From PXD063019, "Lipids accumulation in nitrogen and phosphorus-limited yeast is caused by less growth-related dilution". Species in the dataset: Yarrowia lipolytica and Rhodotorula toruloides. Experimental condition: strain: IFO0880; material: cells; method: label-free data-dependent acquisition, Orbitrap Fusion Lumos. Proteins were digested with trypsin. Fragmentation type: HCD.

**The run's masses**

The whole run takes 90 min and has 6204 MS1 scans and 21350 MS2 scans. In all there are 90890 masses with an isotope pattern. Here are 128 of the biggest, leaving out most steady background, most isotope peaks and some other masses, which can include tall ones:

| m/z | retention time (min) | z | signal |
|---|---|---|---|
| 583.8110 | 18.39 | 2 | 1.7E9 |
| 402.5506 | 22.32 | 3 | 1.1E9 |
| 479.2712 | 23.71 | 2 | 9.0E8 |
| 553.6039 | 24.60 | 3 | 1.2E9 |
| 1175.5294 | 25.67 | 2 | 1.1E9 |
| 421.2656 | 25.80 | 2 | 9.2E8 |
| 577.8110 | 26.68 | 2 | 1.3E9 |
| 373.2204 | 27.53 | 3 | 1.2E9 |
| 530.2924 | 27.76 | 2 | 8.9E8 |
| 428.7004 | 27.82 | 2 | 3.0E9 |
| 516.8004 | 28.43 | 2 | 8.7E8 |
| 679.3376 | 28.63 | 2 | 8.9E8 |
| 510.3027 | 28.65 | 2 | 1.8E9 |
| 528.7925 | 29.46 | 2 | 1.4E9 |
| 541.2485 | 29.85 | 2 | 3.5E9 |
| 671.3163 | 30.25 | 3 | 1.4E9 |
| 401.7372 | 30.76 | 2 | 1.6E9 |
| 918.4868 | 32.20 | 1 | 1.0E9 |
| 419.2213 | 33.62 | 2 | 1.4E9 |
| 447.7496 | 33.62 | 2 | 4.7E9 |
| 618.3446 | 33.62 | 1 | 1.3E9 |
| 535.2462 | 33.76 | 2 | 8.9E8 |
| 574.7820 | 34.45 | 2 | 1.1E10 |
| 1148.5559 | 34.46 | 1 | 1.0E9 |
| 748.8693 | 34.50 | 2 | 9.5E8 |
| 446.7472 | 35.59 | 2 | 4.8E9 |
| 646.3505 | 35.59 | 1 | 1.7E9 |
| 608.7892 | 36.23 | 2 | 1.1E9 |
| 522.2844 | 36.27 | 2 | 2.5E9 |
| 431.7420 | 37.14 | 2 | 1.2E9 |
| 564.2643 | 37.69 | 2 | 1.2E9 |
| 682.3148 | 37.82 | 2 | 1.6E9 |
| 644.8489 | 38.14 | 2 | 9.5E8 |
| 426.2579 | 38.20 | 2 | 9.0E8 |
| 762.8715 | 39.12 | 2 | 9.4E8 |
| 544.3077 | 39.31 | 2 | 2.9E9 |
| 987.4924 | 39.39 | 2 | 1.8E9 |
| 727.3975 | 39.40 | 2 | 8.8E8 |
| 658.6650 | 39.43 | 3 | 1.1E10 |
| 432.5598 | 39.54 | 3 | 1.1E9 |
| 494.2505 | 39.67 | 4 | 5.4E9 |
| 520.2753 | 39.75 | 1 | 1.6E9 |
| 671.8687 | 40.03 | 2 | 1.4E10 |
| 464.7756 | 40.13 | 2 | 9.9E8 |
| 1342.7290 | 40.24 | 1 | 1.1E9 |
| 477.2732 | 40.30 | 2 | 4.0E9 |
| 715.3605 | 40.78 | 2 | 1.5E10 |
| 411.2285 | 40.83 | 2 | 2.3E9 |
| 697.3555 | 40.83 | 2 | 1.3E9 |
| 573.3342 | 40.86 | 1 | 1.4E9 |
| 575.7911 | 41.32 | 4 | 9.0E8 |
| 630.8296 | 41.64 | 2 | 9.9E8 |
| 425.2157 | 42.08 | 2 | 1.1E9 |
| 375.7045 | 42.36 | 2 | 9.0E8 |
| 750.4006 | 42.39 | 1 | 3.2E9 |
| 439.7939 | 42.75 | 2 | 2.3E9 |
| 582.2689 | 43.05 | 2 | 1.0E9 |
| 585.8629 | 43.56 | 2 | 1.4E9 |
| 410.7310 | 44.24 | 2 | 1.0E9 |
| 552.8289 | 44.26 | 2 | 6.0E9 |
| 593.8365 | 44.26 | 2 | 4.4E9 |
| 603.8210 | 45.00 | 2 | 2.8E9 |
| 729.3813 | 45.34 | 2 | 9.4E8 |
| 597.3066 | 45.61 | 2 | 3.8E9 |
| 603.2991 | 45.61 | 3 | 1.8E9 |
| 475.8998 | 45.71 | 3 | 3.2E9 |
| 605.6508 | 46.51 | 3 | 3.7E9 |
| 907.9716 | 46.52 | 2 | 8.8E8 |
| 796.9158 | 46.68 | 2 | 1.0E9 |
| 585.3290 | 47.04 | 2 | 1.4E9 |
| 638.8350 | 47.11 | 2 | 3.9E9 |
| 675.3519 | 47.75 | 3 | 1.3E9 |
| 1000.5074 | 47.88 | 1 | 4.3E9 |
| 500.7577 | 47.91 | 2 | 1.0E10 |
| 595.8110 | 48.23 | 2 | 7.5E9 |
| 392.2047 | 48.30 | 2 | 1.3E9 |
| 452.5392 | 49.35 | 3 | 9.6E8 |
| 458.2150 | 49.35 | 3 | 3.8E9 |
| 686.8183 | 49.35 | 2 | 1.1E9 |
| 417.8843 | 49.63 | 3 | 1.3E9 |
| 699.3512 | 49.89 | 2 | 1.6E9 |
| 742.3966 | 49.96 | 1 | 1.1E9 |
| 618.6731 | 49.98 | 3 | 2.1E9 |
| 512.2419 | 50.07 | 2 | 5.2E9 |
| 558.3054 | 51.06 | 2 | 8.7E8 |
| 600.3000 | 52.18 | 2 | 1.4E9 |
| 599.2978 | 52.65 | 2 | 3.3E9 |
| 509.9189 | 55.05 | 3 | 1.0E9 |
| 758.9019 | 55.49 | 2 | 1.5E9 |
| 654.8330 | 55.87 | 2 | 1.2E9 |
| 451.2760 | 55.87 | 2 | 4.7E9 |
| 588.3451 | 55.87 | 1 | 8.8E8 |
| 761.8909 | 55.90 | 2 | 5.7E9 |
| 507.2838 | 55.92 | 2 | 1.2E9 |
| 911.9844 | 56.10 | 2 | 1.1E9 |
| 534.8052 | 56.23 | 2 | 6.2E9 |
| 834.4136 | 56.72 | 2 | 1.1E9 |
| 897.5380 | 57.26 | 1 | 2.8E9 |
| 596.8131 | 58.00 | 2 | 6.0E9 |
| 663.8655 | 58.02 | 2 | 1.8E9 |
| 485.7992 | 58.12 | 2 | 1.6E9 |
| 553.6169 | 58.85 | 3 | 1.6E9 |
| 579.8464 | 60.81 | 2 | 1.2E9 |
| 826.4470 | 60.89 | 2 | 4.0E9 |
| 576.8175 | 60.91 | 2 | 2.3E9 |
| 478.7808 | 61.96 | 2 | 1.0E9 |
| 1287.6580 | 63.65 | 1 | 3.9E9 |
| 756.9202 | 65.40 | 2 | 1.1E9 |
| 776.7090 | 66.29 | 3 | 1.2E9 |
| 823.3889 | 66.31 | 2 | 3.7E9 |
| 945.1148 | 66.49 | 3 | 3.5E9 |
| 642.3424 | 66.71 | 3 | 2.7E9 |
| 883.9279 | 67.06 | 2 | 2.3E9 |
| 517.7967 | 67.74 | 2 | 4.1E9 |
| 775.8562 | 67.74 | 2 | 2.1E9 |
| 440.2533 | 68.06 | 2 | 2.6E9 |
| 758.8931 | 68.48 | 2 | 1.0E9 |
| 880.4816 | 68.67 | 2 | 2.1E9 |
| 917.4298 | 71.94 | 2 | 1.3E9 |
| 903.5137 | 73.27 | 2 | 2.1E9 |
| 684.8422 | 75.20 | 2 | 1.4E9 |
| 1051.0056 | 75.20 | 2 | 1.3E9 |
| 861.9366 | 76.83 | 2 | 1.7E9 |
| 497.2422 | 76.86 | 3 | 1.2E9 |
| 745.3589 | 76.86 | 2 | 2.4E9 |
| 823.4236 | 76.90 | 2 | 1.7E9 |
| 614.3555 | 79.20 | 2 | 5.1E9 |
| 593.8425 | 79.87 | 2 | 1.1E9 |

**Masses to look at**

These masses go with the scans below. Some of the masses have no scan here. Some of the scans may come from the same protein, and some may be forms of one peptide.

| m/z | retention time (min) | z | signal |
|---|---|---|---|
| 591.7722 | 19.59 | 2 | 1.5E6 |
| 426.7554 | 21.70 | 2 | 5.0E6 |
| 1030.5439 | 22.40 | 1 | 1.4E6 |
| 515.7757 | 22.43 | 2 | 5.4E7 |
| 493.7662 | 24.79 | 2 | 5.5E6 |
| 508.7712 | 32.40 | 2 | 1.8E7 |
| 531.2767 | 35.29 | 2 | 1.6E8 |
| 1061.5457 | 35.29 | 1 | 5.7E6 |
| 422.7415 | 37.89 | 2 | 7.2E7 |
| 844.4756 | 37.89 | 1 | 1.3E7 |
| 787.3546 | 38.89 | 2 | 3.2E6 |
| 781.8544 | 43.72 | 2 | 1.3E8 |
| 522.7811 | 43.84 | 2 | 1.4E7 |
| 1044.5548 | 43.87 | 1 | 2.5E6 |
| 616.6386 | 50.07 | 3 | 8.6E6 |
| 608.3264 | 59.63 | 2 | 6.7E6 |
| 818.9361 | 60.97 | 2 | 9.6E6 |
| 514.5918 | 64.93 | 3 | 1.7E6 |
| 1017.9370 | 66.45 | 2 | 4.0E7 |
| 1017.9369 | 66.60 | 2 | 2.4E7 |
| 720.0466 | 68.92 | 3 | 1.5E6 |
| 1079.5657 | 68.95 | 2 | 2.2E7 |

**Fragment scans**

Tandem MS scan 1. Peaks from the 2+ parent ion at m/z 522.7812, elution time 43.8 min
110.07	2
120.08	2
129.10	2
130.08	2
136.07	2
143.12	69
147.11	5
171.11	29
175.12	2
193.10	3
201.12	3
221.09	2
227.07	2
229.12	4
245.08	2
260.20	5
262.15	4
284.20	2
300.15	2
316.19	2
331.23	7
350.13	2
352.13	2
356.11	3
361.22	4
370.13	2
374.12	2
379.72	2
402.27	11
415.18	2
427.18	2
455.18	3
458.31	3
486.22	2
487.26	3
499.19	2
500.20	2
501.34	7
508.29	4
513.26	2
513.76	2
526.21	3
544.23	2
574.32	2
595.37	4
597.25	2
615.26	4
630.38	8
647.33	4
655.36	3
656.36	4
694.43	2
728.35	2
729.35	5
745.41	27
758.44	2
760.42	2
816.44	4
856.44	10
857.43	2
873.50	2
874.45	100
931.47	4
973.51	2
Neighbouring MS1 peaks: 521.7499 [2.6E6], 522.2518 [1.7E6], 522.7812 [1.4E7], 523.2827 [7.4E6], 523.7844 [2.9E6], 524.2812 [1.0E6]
Candidates, best first:
1. AVEDEVAALK (confidence 99%)
Fragment ions: 129.10 is y1-H2O; 130.08 is y1-NH3; 143.12 is a2; 147.11 is y1; 171.11 is b2; 201.12 is internal-VE-CO; 227.07 is internal-ED-H2O; 229.12 is internal-VE; 245.08 is internal-ED; 260.20 is y2; 300.15 is b3; 331.23 is y3; 356.11 is internal-EDE-H2O; 374.12 is internal-EDE; 402.27 is y4; 415.18 is b4; 487.26 is y9++; 501.34 is y5; 526.21 is b5-H2O; 544.23 is b5; 630.38 is y6; 745.41 is y7; 856.44 is y8-H2O; 857.43 is y8-NH3; 874.45 is y8; 973.51 is y9

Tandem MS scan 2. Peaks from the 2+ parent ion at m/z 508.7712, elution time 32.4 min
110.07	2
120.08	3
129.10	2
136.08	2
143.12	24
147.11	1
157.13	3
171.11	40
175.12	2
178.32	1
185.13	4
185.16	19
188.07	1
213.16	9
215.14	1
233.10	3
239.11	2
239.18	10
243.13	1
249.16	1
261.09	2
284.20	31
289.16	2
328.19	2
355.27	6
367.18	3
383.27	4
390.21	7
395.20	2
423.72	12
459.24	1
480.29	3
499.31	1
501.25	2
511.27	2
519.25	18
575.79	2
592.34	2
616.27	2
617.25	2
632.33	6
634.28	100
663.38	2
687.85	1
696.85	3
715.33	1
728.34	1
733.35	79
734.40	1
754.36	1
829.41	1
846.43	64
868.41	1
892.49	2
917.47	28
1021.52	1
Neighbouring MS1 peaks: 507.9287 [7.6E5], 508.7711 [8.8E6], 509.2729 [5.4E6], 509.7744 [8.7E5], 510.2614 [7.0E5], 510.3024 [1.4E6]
Candidates, best first:
1. VALVDETNR (confidence 99%)
Fragment ions: 143.12 is a2; 157.13 is internal-AL-CO; 171.11 is b2; 175.12 is y1; 185.13 is internal-AL; 185.16 is internal-LV-CO; 213.16 is internal-LV; 284.20 is b3; 289.16 is y2; 328.19 is internal-LVD; 355.27 is a4; 367.18 is y6++; 383.27 is b4; 390.21 is y3; 423.72 is y7++; 459.24 is y8++; 501.25 is y4-H2O; 519.25 is y4; 616.27 is y5-H2O; 617.25 is y5-NH3; 634.28 is y5; 715.33 is y6-H2O; 733.35 is y6; 829.41 is y7-NH3; 846.43 is y7; 917.47 is y8

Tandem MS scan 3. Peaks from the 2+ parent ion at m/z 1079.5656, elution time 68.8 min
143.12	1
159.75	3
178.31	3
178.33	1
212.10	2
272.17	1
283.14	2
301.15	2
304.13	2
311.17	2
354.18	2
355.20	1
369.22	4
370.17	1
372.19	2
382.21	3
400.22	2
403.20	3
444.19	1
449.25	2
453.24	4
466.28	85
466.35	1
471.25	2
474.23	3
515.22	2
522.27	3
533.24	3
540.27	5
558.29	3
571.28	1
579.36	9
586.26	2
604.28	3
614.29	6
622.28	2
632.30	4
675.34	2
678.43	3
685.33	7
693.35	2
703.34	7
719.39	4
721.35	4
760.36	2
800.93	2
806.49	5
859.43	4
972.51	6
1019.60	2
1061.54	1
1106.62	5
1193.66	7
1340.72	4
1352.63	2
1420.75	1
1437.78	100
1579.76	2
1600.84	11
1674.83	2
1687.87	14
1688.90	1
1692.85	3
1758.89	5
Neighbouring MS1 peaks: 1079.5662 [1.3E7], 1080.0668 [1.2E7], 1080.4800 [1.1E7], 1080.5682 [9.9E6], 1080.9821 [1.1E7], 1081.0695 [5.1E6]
Candidates, best first:
1. AVAGTASYPFSSNVQVIPPPR (confidence 99%)
Fragment ions: 143.12 is a2; 272.17 is y2; 283.14 is internal-SNV-H2O; 301.15 is internal-SNV; 369.22 is y3; 382.21 is b5-H2O; 400.22 is b5; 449.25 is y4-NH3; 453.24 is b6-H2O; 466.28 is y4; 471.25 is b6; 533.24 is internal-PFSSN; 540.27 is b7-H2O; 558.29 is b7; 579.36 is y5; 632.30 is internal-PFSSNV; 678.43 is y6; 693.35 is a8; 703.34 is b8-H2O; 719.39 is y13++; 721.35 is b8; 800.93 is y14++; 806.49 is y7; 1019.60 is y9; 1106.62 is y10; 1193.66 is y11; 1340.72 is y12; 1352.63 is b14; 1420.75 is y13-NH3; 1437.78 is y13; 1579.76 is b16; 1600.84 is y14; 1674.83 is b17-H2O; 1687.87 is y15; 1692.85 is b17; 1758.89 is y16

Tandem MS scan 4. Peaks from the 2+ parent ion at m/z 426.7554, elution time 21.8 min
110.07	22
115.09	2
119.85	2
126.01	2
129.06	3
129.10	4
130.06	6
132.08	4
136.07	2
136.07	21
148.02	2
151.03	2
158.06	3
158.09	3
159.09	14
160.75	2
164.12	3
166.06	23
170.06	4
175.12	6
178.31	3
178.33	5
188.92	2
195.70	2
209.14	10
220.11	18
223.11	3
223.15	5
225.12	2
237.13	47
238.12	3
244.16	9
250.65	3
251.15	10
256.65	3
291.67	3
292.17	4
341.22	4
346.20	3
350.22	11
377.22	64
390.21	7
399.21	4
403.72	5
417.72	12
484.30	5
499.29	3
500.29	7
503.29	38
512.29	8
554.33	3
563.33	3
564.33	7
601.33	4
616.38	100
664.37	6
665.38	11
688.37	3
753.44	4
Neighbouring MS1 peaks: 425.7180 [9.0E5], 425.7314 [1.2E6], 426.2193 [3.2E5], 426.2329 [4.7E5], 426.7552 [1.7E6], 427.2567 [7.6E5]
Candidates, best first:
1. VHLIQSR (confidence 75%)
2. other (confidence 25%)
Fragment ions: 110.07 is imm H; 158.09 is y1-NH3; 175.12 is y1; 209.14 is a2; 223.15 is b4-H2O++; 237.13 is b2; 251.15 is internal-HL; 350.22 is b3; 377.22 is y6++; 390.21 is y3; 503.29 is y4; 616.38 is y5; 753.44 is y6

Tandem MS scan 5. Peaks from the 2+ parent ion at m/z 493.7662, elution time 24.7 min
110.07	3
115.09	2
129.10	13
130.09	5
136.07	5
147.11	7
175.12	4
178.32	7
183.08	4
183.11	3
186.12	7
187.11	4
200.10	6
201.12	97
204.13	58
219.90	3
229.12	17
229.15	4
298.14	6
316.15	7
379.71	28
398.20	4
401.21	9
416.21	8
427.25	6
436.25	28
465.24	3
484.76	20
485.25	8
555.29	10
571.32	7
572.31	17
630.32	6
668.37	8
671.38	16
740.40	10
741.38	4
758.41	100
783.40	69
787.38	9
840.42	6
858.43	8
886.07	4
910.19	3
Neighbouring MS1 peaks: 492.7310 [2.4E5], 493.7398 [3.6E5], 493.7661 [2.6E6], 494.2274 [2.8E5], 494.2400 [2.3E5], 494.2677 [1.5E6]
Candidates, best first:
1. DLSVRPDGK (confidence 99%)
Fragment ions: 129.10 is y1-H2O; 130.09 is y1-NH3; 147.11 is y1; 186.12 is y2-H2O; 187.11 is y2-NH3; 201.12 is a2; 204.13 is y2; 229.12 is b2; 298.14 is b3-H2O; 316.15 is b3; 379.71 is y7++; 398.20 is y4-H2O; 416.21 is y4; 427.25 is y8-H2O++; 436.25 is y8++; 484.76 is precursor-H2O++; 485.25 is precursor-NH3++; 555.29 is y5-NH3; 571.32 is b5; 572.31 is y5; 668.37 is b6; 671.38 is y6; 740.40 is y7-H2O; 741.38 is y7-NH3; 758.41 is y7; 783.40 is b7; 840.42 is b8

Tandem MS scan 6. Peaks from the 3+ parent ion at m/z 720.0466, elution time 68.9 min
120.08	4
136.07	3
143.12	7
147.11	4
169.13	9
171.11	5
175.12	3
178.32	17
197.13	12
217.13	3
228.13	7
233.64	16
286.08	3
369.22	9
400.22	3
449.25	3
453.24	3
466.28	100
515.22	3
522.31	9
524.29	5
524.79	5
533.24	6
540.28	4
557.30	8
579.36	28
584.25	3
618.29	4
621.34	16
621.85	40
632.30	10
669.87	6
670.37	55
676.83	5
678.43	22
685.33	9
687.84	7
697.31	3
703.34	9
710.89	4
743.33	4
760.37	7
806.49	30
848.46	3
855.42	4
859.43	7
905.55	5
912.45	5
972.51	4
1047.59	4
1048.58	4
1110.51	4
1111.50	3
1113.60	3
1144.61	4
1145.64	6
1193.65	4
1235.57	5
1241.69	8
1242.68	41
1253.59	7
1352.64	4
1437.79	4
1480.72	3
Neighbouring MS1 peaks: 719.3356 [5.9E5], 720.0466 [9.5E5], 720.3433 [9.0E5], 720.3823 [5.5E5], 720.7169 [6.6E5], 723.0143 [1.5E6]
Same neutral mass as scan 3, at another charge and at about the same time. The peaks in common include that scan's b14, y3, y4, y5, y6, y7, y11 and y13.
Candidates, best first:
1. AVAGTASYPFSSNVQVIPPPR (confidence 99%)
Fragment ions: 120.08 is imm F; 136.07 is imm Y; 143.12 is a2; 171.11 is b2; 175.12 is y1; 228.13 is internal-VQ; 233.64 is y4++; 369.22 is y3; 400.22 is b5; 449.25 is y4-NH3; 453.24 is b6-H2O; 466.28 is y4; 533.24 is internal-PFSSN; 540.28 is b7-H2O; 579.36 is y5; 632.30 is internal-PFSSNV; 678.43 is y6; 703.34 is b8-H2O; 710.89 is y13-NH3++; 806.49 is y7; 905.55 is y8; 1193.65 is y11; 1235.57 is b13-H2O; 1253.59 is b13; 1352.64 is b14; 1437.79 is y13; 1480.72 is b15

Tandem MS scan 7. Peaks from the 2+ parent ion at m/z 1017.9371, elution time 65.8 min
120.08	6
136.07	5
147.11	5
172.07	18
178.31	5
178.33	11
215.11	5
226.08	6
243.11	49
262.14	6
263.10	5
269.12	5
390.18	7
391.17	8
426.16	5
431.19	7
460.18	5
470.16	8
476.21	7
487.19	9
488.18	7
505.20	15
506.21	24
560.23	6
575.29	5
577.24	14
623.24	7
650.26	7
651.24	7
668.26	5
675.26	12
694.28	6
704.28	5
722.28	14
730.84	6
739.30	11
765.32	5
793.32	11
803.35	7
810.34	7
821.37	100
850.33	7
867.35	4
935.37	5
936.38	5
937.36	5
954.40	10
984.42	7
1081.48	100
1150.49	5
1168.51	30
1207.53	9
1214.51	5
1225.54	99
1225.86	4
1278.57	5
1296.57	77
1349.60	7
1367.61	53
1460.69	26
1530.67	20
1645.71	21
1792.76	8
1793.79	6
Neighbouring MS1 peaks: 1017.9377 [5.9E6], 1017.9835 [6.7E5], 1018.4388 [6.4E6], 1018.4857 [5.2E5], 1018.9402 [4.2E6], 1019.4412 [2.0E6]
Candidates, best first:
1. NGAFDYAAGSPYPFADEDK (confidence 99%)
Fragment ions: 120.08 is imm F; 136.07 is imm Y; 147.11 is y1; 172.07 is b2; 215.11 is a3; 226.08 is b3-NH3; 243.11 is b3; 262.14 is y2; 263.10 is internal-FD; 390.18 is b4; 426.16 is internal-FDY; 431.19 is internal-PFAD; 487.19 is b5-H2O; 488.18 is b5-NH3; 505.20 is b5; 506.21 is y4; 560.23 is internal-PFADE; 577.24 is y5; 650.26 is b6-H2O; 651.24 is b6-NH3; 668.26 is b6; 675.26 is internal-PFADED; 722.28 is b7-NH3; 739.30 is b7; 793.32 is b8-NH3; 803.35 is y7-H2O; 810.34 is b8; 821.37 is y7; 850.33 is b9-NH3; 867.35 is b9; 936.38 is b10-H2O; 937.36 is b10-NH3; 954.40 is b10; 984.42 is y8; 1081.48 is y9; 1150.49 is y10-H2O; 1168.51 is y10; 1207.53 is y11-H2O; 1214.51 is b12; 1225.54 is y11; 1278.57 is y12-H2O; 1296.57 is y12; 1349.60 is y13-H2O; 1367.61 is y13; 1530.67 is y14; 1645.71 is y15; 1792.76 is y16

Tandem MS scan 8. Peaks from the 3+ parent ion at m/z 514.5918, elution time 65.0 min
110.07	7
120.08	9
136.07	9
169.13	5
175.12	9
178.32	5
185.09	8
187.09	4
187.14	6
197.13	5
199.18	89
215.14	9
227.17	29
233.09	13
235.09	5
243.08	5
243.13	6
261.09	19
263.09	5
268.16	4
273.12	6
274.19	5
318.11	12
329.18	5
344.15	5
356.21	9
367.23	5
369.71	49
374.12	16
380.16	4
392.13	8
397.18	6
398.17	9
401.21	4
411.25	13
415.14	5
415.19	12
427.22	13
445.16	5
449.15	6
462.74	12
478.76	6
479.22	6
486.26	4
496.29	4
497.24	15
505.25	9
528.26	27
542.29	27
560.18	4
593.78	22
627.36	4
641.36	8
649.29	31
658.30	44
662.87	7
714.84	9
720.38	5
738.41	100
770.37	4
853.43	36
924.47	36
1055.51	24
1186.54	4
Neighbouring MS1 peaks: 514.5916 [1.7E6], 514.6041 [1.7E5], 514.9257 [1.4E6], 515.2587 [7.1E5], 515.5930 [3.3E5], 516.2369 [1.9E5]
Candidates, best first:
1. LIEMMADPVMHVR (confidence 99%)
Fragment ions: 110.07 is imm H; 169.13 is internal-PV-CO; 175.12 is y1; 197.13 is internal-PV; 199.18 is a2; 215.14 is internal-IE-CO; 227.17 is b2; 233.09 is internal-EM-CO; 235.09 is internal-MM-CO; 243.08 is internal-EM-H2O; 243.13 is internal-IE; 261.09 is internal-EM; 263.09 is internal-MM; 274.19 is y2; 318.11 is internal-MAD; 356.21 is b3; 369.71 is y6++; 374.12 is internal-EMM-H2O; 392.13 is internal-EMM; 411.25 is y3; 427.22 is y7++; 449.15 is internal-MMAD; 462.74 is y8++; 528.26 is y9++; 542.29 is y4; 593.78 is y10++; 641.36 is y5; 649.29 is y11-H2O++; 658.30 is y11++; 714.84 is y12++; 738.41 is y6; 853.43 is y7; 924.47 is y8; 1055.51 is y9; 1186.54 is y10

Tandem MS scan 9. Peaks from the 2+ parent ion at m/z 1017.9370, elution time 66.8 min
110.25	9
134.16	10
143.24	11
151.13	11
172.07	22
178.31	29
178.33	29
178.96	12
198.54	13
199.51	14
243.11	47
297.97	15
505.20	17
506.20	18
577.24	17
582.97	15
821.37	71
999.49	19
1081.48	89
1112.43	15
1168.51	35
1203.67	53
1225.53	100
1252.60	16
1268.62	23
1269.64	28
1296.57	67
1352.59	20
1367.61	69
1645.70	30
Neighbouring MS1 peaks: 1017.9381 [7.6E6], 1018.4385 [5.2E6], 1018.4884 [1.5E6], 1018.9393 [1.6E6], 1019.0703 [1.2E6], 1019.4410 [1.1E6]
Same precursor as scan 7. The peaks in common include that scan's y5, y7, y9, y10, y11, y12, y13 and y15.
Candidates, best first:
1. NGAFDYAAGSPYPFADEDK (confidence 99%)
Fragment ions: 172.07 is b2; 243.11 is b3; 505.20 is b5; 506.20 is y4; 577.24 is y5; 821.37 is y7; 1081.48 is y9; 1168.51 is y10; 1225.53 is y11; 1296.57 is y12; 1367.61 is y13; 1645.70 is y15

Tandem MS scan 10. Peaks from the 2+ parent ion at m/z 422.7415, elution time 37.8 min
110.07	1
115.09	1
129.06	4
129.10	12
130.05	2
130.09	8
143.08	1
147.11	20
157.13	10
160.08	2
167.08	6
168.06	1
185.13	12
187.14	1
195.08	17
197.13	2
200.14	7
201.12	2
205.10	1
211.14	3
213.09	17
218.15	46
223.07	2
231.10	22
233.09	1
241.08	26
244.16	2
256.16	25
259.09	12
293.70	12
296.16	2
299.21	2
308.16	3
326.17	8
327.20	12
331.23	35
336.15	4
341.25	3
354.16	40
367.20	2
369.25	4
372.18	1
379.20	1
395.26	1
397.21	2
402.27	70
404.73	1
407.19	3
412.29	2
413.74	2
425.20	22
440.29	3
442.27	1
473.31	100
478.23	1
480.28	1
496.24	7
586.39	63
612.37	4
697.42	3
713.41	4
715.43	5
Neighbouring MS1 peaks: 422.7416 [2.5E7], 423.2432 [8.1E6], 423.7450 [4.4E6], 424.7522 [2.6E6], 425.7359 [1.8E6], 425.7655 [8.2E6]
Candidates, best first:
1. EELAALAK (confidence 99%)
Fragment ions: 115.09 is internal-AA-CO; 129.10 is y1-H2O; 130.09 is y1-NH3; 143.08 is internal-AA; 147.11 is y1; 157.13 is internal-LA-CO; 185.13 is internal-LA; 200.14 is y2-H2O; 201.12 is y2-NH3; 218.15 is y2; 231.10 is a2; 241.08 is b2-H2O; 256.16 is internal-LAA; 259.09 is b2; 293.70 is y6++; 327.20 is internal-AALA; 331.23 is y3; 354.16 is b3-H2O; 369.25 is internal-LAAL; 372.18 is b3; 402.27 is y4; 413.74 is precursor-H2O++; 425.20 is b4-H2O; 473.31 is y5; 496.24 is b5-H2O; 586.39 is y6; 697.42 is y7-H2O; 715.43 is y7

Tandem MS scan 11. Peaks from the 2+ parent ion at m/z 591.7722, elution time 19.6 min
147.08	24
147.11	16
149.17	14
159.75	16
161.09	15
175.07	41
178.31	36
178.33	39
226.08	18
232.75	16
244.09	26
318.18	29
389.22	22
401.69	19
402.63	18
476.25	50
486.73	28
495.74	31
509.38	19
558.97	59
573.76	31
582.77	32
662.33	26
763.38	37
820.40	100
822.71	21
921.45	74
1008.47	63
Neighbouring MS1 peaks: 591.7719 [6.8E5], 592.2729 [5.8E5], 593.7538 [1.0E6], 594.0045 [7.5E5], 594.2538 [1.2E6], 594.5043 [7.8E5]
Candidates, best first:
1. SSSTGTWSANGK (confidence 99%)
Fragment ions: 147.08 is a2; 147.11 is y1; 175.07 is b2; 244.09 is b3-H2O; 318.18 is y3; 389.22 is y4; 401.69 is y8-H2O++; 476.25 is y5; 495.74 is y10-H2O++; 582.77 is precursor-H2O++; 662.33 is y6; 763.38 is y7; 820.40 is y8; 921.45 is y9; 1008.47 is y10

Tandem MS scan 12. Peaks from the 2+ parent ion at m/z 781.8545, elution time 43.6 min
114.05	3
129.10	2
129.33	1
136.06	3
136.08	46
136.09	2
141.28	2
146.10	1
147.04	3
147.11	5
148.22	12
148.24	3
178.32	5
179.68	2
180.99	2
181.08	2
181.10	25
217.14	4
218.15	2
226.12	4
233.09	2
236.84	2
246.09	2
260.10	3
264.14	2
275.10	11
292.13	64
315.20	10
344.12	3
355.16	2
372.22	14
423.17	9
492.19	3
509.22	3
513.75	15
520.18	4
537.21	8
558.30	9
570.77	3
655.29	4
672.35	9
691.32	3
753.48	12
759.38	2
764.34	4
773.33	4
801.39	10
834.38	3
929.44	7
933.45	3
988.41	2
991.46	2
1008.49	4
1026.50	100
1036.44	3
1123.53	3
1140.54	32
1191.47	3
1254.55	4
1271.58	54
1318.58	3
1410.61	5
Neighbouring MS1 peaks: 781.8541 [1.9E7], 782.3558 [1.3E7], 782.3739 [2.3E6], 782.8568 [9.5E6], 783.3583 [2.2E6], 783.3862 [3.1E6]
Candidates, best first:
1. YQMNPQENWGPAK (confidence 99%)
Fragment ions: 129.10 is y1-H2O; 136.08 is imm Y; 147.11 is y1; 218.15 is y2; 226.12 is internal-PQ; 246.09 is internal-MN; 260.10 is internal-QM; 264.14 is a2; 275.10 is b2-NH3; 292.13 is b2; 315.20 is y3; 355.16 is internal-PQE; 372.22 is y4; 423.17 is b3; 509.22 is a4; 513.75 is y9++; 520.18 is b4-NH3; 537.21 is b4; 558.30 is y5; 570.77 is y10++; 672.35 is y6; 691.32 is y12-H2O++; 773.33 is precursor-NH3++; 801.39 is y7; 929.44 is y8; 1008.49 is y9-H2O; 1026.50 is y9; 1140.54 is y10; 1191.47 is b9; 1254.55 is y11-NH3; 1271.58 is y11

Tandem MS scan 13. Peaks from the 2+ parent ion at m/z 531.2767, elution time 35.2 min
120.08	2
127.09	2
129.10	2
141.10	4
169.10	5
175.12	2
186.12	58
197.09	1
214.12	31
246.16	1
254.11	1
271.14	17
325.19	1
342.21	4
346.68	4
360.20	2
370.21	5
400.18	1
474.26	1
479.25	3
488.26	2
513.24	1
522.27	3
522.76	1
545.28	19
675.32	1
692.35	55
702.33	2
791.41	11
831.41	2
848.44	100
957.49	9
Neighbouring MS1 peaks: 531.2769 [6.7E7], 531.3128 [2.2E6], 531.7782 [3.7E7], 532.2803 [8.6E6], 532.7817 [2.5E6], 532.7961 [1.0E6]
Candidates, best first:
1. NVGVFGQNAR (confidence 99%)
Fragment ions: 120.08 is imm F; 175.12 is y1; 186.12 is a2; 197.09 is b2-NH3; 214.12 is b2; 246.16 is y2; 254.11 is b3-NH3; 271.14 is b3; 342.21 is a4; 346.68 is y6++; 360.20 is y3; 370.21 is b4; 474.26 is y9++; 488.26 is y4; 522.27 is precursor-H2O++; 522.76 is precursor-NH3++; 545.28 is y5; 675.32 is y6-NH3; 692.35 is y6; 791.41 is y7; 831.41 is y8-NH3; 848.44 is y8

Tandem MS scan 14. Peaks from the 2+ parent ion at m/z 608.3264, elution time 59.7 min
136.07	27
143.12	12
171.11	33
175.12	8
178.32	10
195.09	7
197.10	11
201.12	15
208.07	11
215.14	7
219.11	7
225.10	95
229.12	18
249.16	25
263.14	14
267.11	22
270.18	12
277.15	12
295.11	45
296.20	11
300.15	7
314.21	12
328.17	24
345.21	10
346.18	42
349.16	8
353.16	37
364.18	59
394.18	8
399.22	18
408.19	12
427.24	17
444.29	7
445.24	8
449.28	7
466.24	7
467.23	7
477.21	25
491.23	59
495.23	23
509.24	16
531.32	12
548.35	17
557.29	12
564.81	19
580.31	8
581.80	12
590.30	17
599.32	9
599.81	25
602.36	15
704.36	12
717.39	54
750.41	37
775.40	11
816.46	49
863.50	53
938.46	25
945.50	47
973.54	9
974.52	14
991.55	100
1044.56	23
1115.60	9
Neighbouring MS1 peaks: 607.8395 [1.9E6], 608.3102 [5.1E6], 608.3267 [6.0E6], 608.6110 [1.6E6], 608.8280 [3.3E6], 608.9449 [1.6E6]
Candidates, best first:
1. SHQISDLLFR (confidence 99%)
Fragment ions: 175.12 is y1; 197.10 is a2; 225.10 is b2; 353.16 is b3; 466.24 is b4; 531.32 is y4-NH3; 548.35 is y4; 564.81 is y9++; 599.32 is precursor-H2O++; 599.81 is precursor-NH3++; 750.41 is y6; 863.50 is y7; 973.54 is y8-H2O; 974.52 is y8-NH3; 991.55 is y8
Probably co-isolated: VAVEVDASGLVR (2+, m/z 607.84): 171.11 is b2; 270.18 is b3; 399.22 is b4; 444.29 is y4; 602.36 is y6; 717.39 is y7; 816.46 is y8; 945.50 is y9; 1044.56 is y10; 1115.60 is y11

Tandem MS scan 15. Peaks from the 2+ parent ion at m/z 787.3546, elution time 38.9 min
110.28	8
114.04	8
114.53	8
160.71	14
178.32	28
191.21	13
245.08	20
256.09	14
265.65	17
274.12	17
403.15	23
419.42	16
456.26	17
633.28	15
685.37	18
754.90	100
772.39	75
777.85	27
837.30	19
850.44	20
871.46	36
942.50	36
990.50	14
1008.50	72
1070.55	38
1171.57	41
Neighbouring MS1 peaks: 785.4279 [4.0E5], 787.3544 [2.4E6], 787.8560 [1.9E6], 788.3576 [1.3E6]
Candidates, best first:
1. GTDEYGTTTEVMAAK (confidence 60%)
2. other (confidence 40%)
Fragment ions: 256.09 is b3-H2O; 403.15 is b4; 850.44 is y8; 990.50 is y10-H2O; 1008.50 is y10; 1171.57 is y11

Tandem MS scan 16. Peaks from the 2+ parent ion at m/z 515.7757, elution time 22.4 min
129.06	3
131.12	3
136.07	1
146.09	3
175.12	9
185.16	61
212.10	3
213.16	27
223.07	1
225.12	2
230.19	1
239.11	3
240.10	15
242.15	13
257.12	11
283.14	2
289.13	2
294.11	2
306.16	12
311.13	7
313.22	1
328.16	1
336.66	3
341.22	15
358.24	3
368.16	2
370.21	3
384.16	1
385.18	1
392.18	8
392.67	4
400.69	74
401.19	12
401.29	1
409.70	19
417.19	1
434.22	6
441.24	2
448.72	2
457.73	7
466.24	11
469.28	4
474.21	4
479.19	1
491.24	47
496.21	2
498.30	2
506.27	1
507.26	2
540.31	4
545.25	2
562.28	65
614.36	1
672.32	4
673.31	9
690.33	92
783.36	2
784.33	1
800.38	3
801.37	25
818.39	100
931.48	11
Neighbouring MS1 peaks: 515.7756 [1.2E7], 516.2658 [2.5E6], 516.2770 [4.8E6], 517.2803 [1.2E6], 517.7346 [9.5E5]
Candidates, best first:
1. VLQQAGQMR (confidence 99%)
Fragment ions: 129.06 is internal-AG; 175.12 is y1; 185.16 is a2; 213.16 is b2; 242.15 is internal-LQ; 257.12 is internal-QQ; 289.13 is y2-NH3; 306.16 is y2; 313.22 is a3; 328.16 is internal-QQA; 341.22 is b3; 370.21 is internal-LQQ; 385.18 is internal-QQAG; 401.19 is y7-NH3++; 409.70 is y7++; 417.19 is y3-NH3; 434.22 is y3; 441.24 is internal-LQQA; 457.73 is y8-NH3++; 466.24 is y8++; 469.28 is b4; 474.21 is y4-NH3; 491.24 is y4; 507.26 is precursor-NH3++; 540.31 is b5; 545.25 is y5-NH3; 562.28 is y5; 673.31 is y6-NH3; 690.33 is y6; 801.37 is y7-NH3; 818.39 is y7; 931.48 is y8

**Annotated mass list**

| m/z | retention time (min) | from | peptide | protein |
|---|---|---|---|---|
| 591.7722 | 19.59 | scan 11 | SSSTGTWSANGK | methionine--tRNA ligase (A0A0K3CBL9) |
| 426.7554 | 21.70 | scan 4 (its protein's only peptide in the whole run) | VHLIQSR (uncertain) | EF-hand domain-containing protein (A0A0K3CA19), if the peptide is right (rests on one peptide) |
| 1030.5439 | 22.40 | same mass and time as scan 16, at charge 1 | VLQQAGQMR | Importin-95 (A0A2S9ZZB5) |
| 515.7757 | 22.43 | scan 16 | VLQQAGQMR | Importin-95 (A0A2S9ZZB5) |
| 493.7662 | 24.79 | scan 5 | DLSVRPDGK | Putative 50s ribosomal protein l19 (A0A0K3CG46) |
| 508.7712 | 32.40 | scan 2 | VALVDETNR | Proteophosphoglycan ppg4 (A0A0K3C804) |
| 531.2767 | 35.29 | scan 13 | NVGVFGQNAR | methionine--tRNA ligase (A0A0K3CBL9) |
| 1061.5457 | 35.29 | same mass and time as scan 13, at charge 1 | NVGVFGQNAR | methionine--tRNA ligase (A0A0K3CBL9) |
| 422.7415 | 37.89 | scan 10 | EELAALAK | methionine--tRNA ligase (A0A0K3CBL9) |
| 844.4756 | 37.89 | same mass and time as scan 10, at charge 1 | EELAALAK | methionine--tRNA ligase (A0A0K3CBL9) |
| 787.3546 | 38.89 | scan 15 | GTDEYGTTTEVMAAK (uncertain) | methionine--tRNA ligase (A0A0K3CBL9), if the peptide is right |
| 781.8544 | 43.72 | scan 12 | YQMNPQENWGPAK | tRNA (guanine(26)-N(2))-dimethyltransferase (A0A0K3CQN6) |
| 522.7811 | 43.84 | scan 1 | AVEDEVAALK | methionine--tRNA ligase (A0A0K3CBL9) |
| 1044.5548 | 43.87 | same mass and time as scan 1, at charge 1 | AVEDEVAALK | methionine--tRNA ligase (A0A0K3CBL9) |
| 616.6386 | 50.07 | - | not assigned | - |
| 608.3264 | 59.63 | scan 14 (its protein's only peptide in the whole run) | SHQISDLLFR | Chloride channel (A0A2T0A3P2) (rests on one peptide) |
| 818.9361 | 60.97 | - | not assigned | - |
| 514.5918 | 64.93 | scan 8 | LIEMMADPVMHVR | Importin-95 (A0A2S9ZZB5) |
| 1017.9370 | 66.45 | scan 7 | NGAFDYAAGSPYPFADEDK | methionine--tRNA ligase (A0A0K3CBL9) |
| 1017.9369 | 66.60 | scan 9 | NGAFDYAAGSPYPFADEDK | methionine--tRNA ligase (A0A0K3CBL9) |
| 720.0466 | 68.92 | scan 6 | AVAGTASYPFSSNVQVIPPPR | Putative 50s ribosomal protein l19 (A0A0K3CG46) |
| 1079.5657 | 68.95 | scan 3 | AVAGTASYPFSSNVQVIPPPR | Putative 50s ribosomal protein l19 (A0A0K3CG46) |

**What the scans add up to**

- Scans 1, 7, 9, 10, 11 and 13: 5 peptides of methionine--tRNA ligase (FGENESH: predicted gene_3.344, A0A0K3CBL9). These scans cover residues 246-257, 383-392, 458-476, 683-692 and 696-703 of its 710 residues. Scan 15 may belong here too.
- Scans 3, 5 and 6: 2 peptides of Putative 50s ribosomal protein l19 (FGENESH: predicted gene_6.330, A0A0K3CG46). These scans cover residues 36-65 of its 242 residues.
- Scans 8 and 16: 2 peptides of Importin-95 (AAT19DRAFT_10624, A0A2S9ZZB5). These scans cover residues 413-425 and 728-736 of its 865 residues.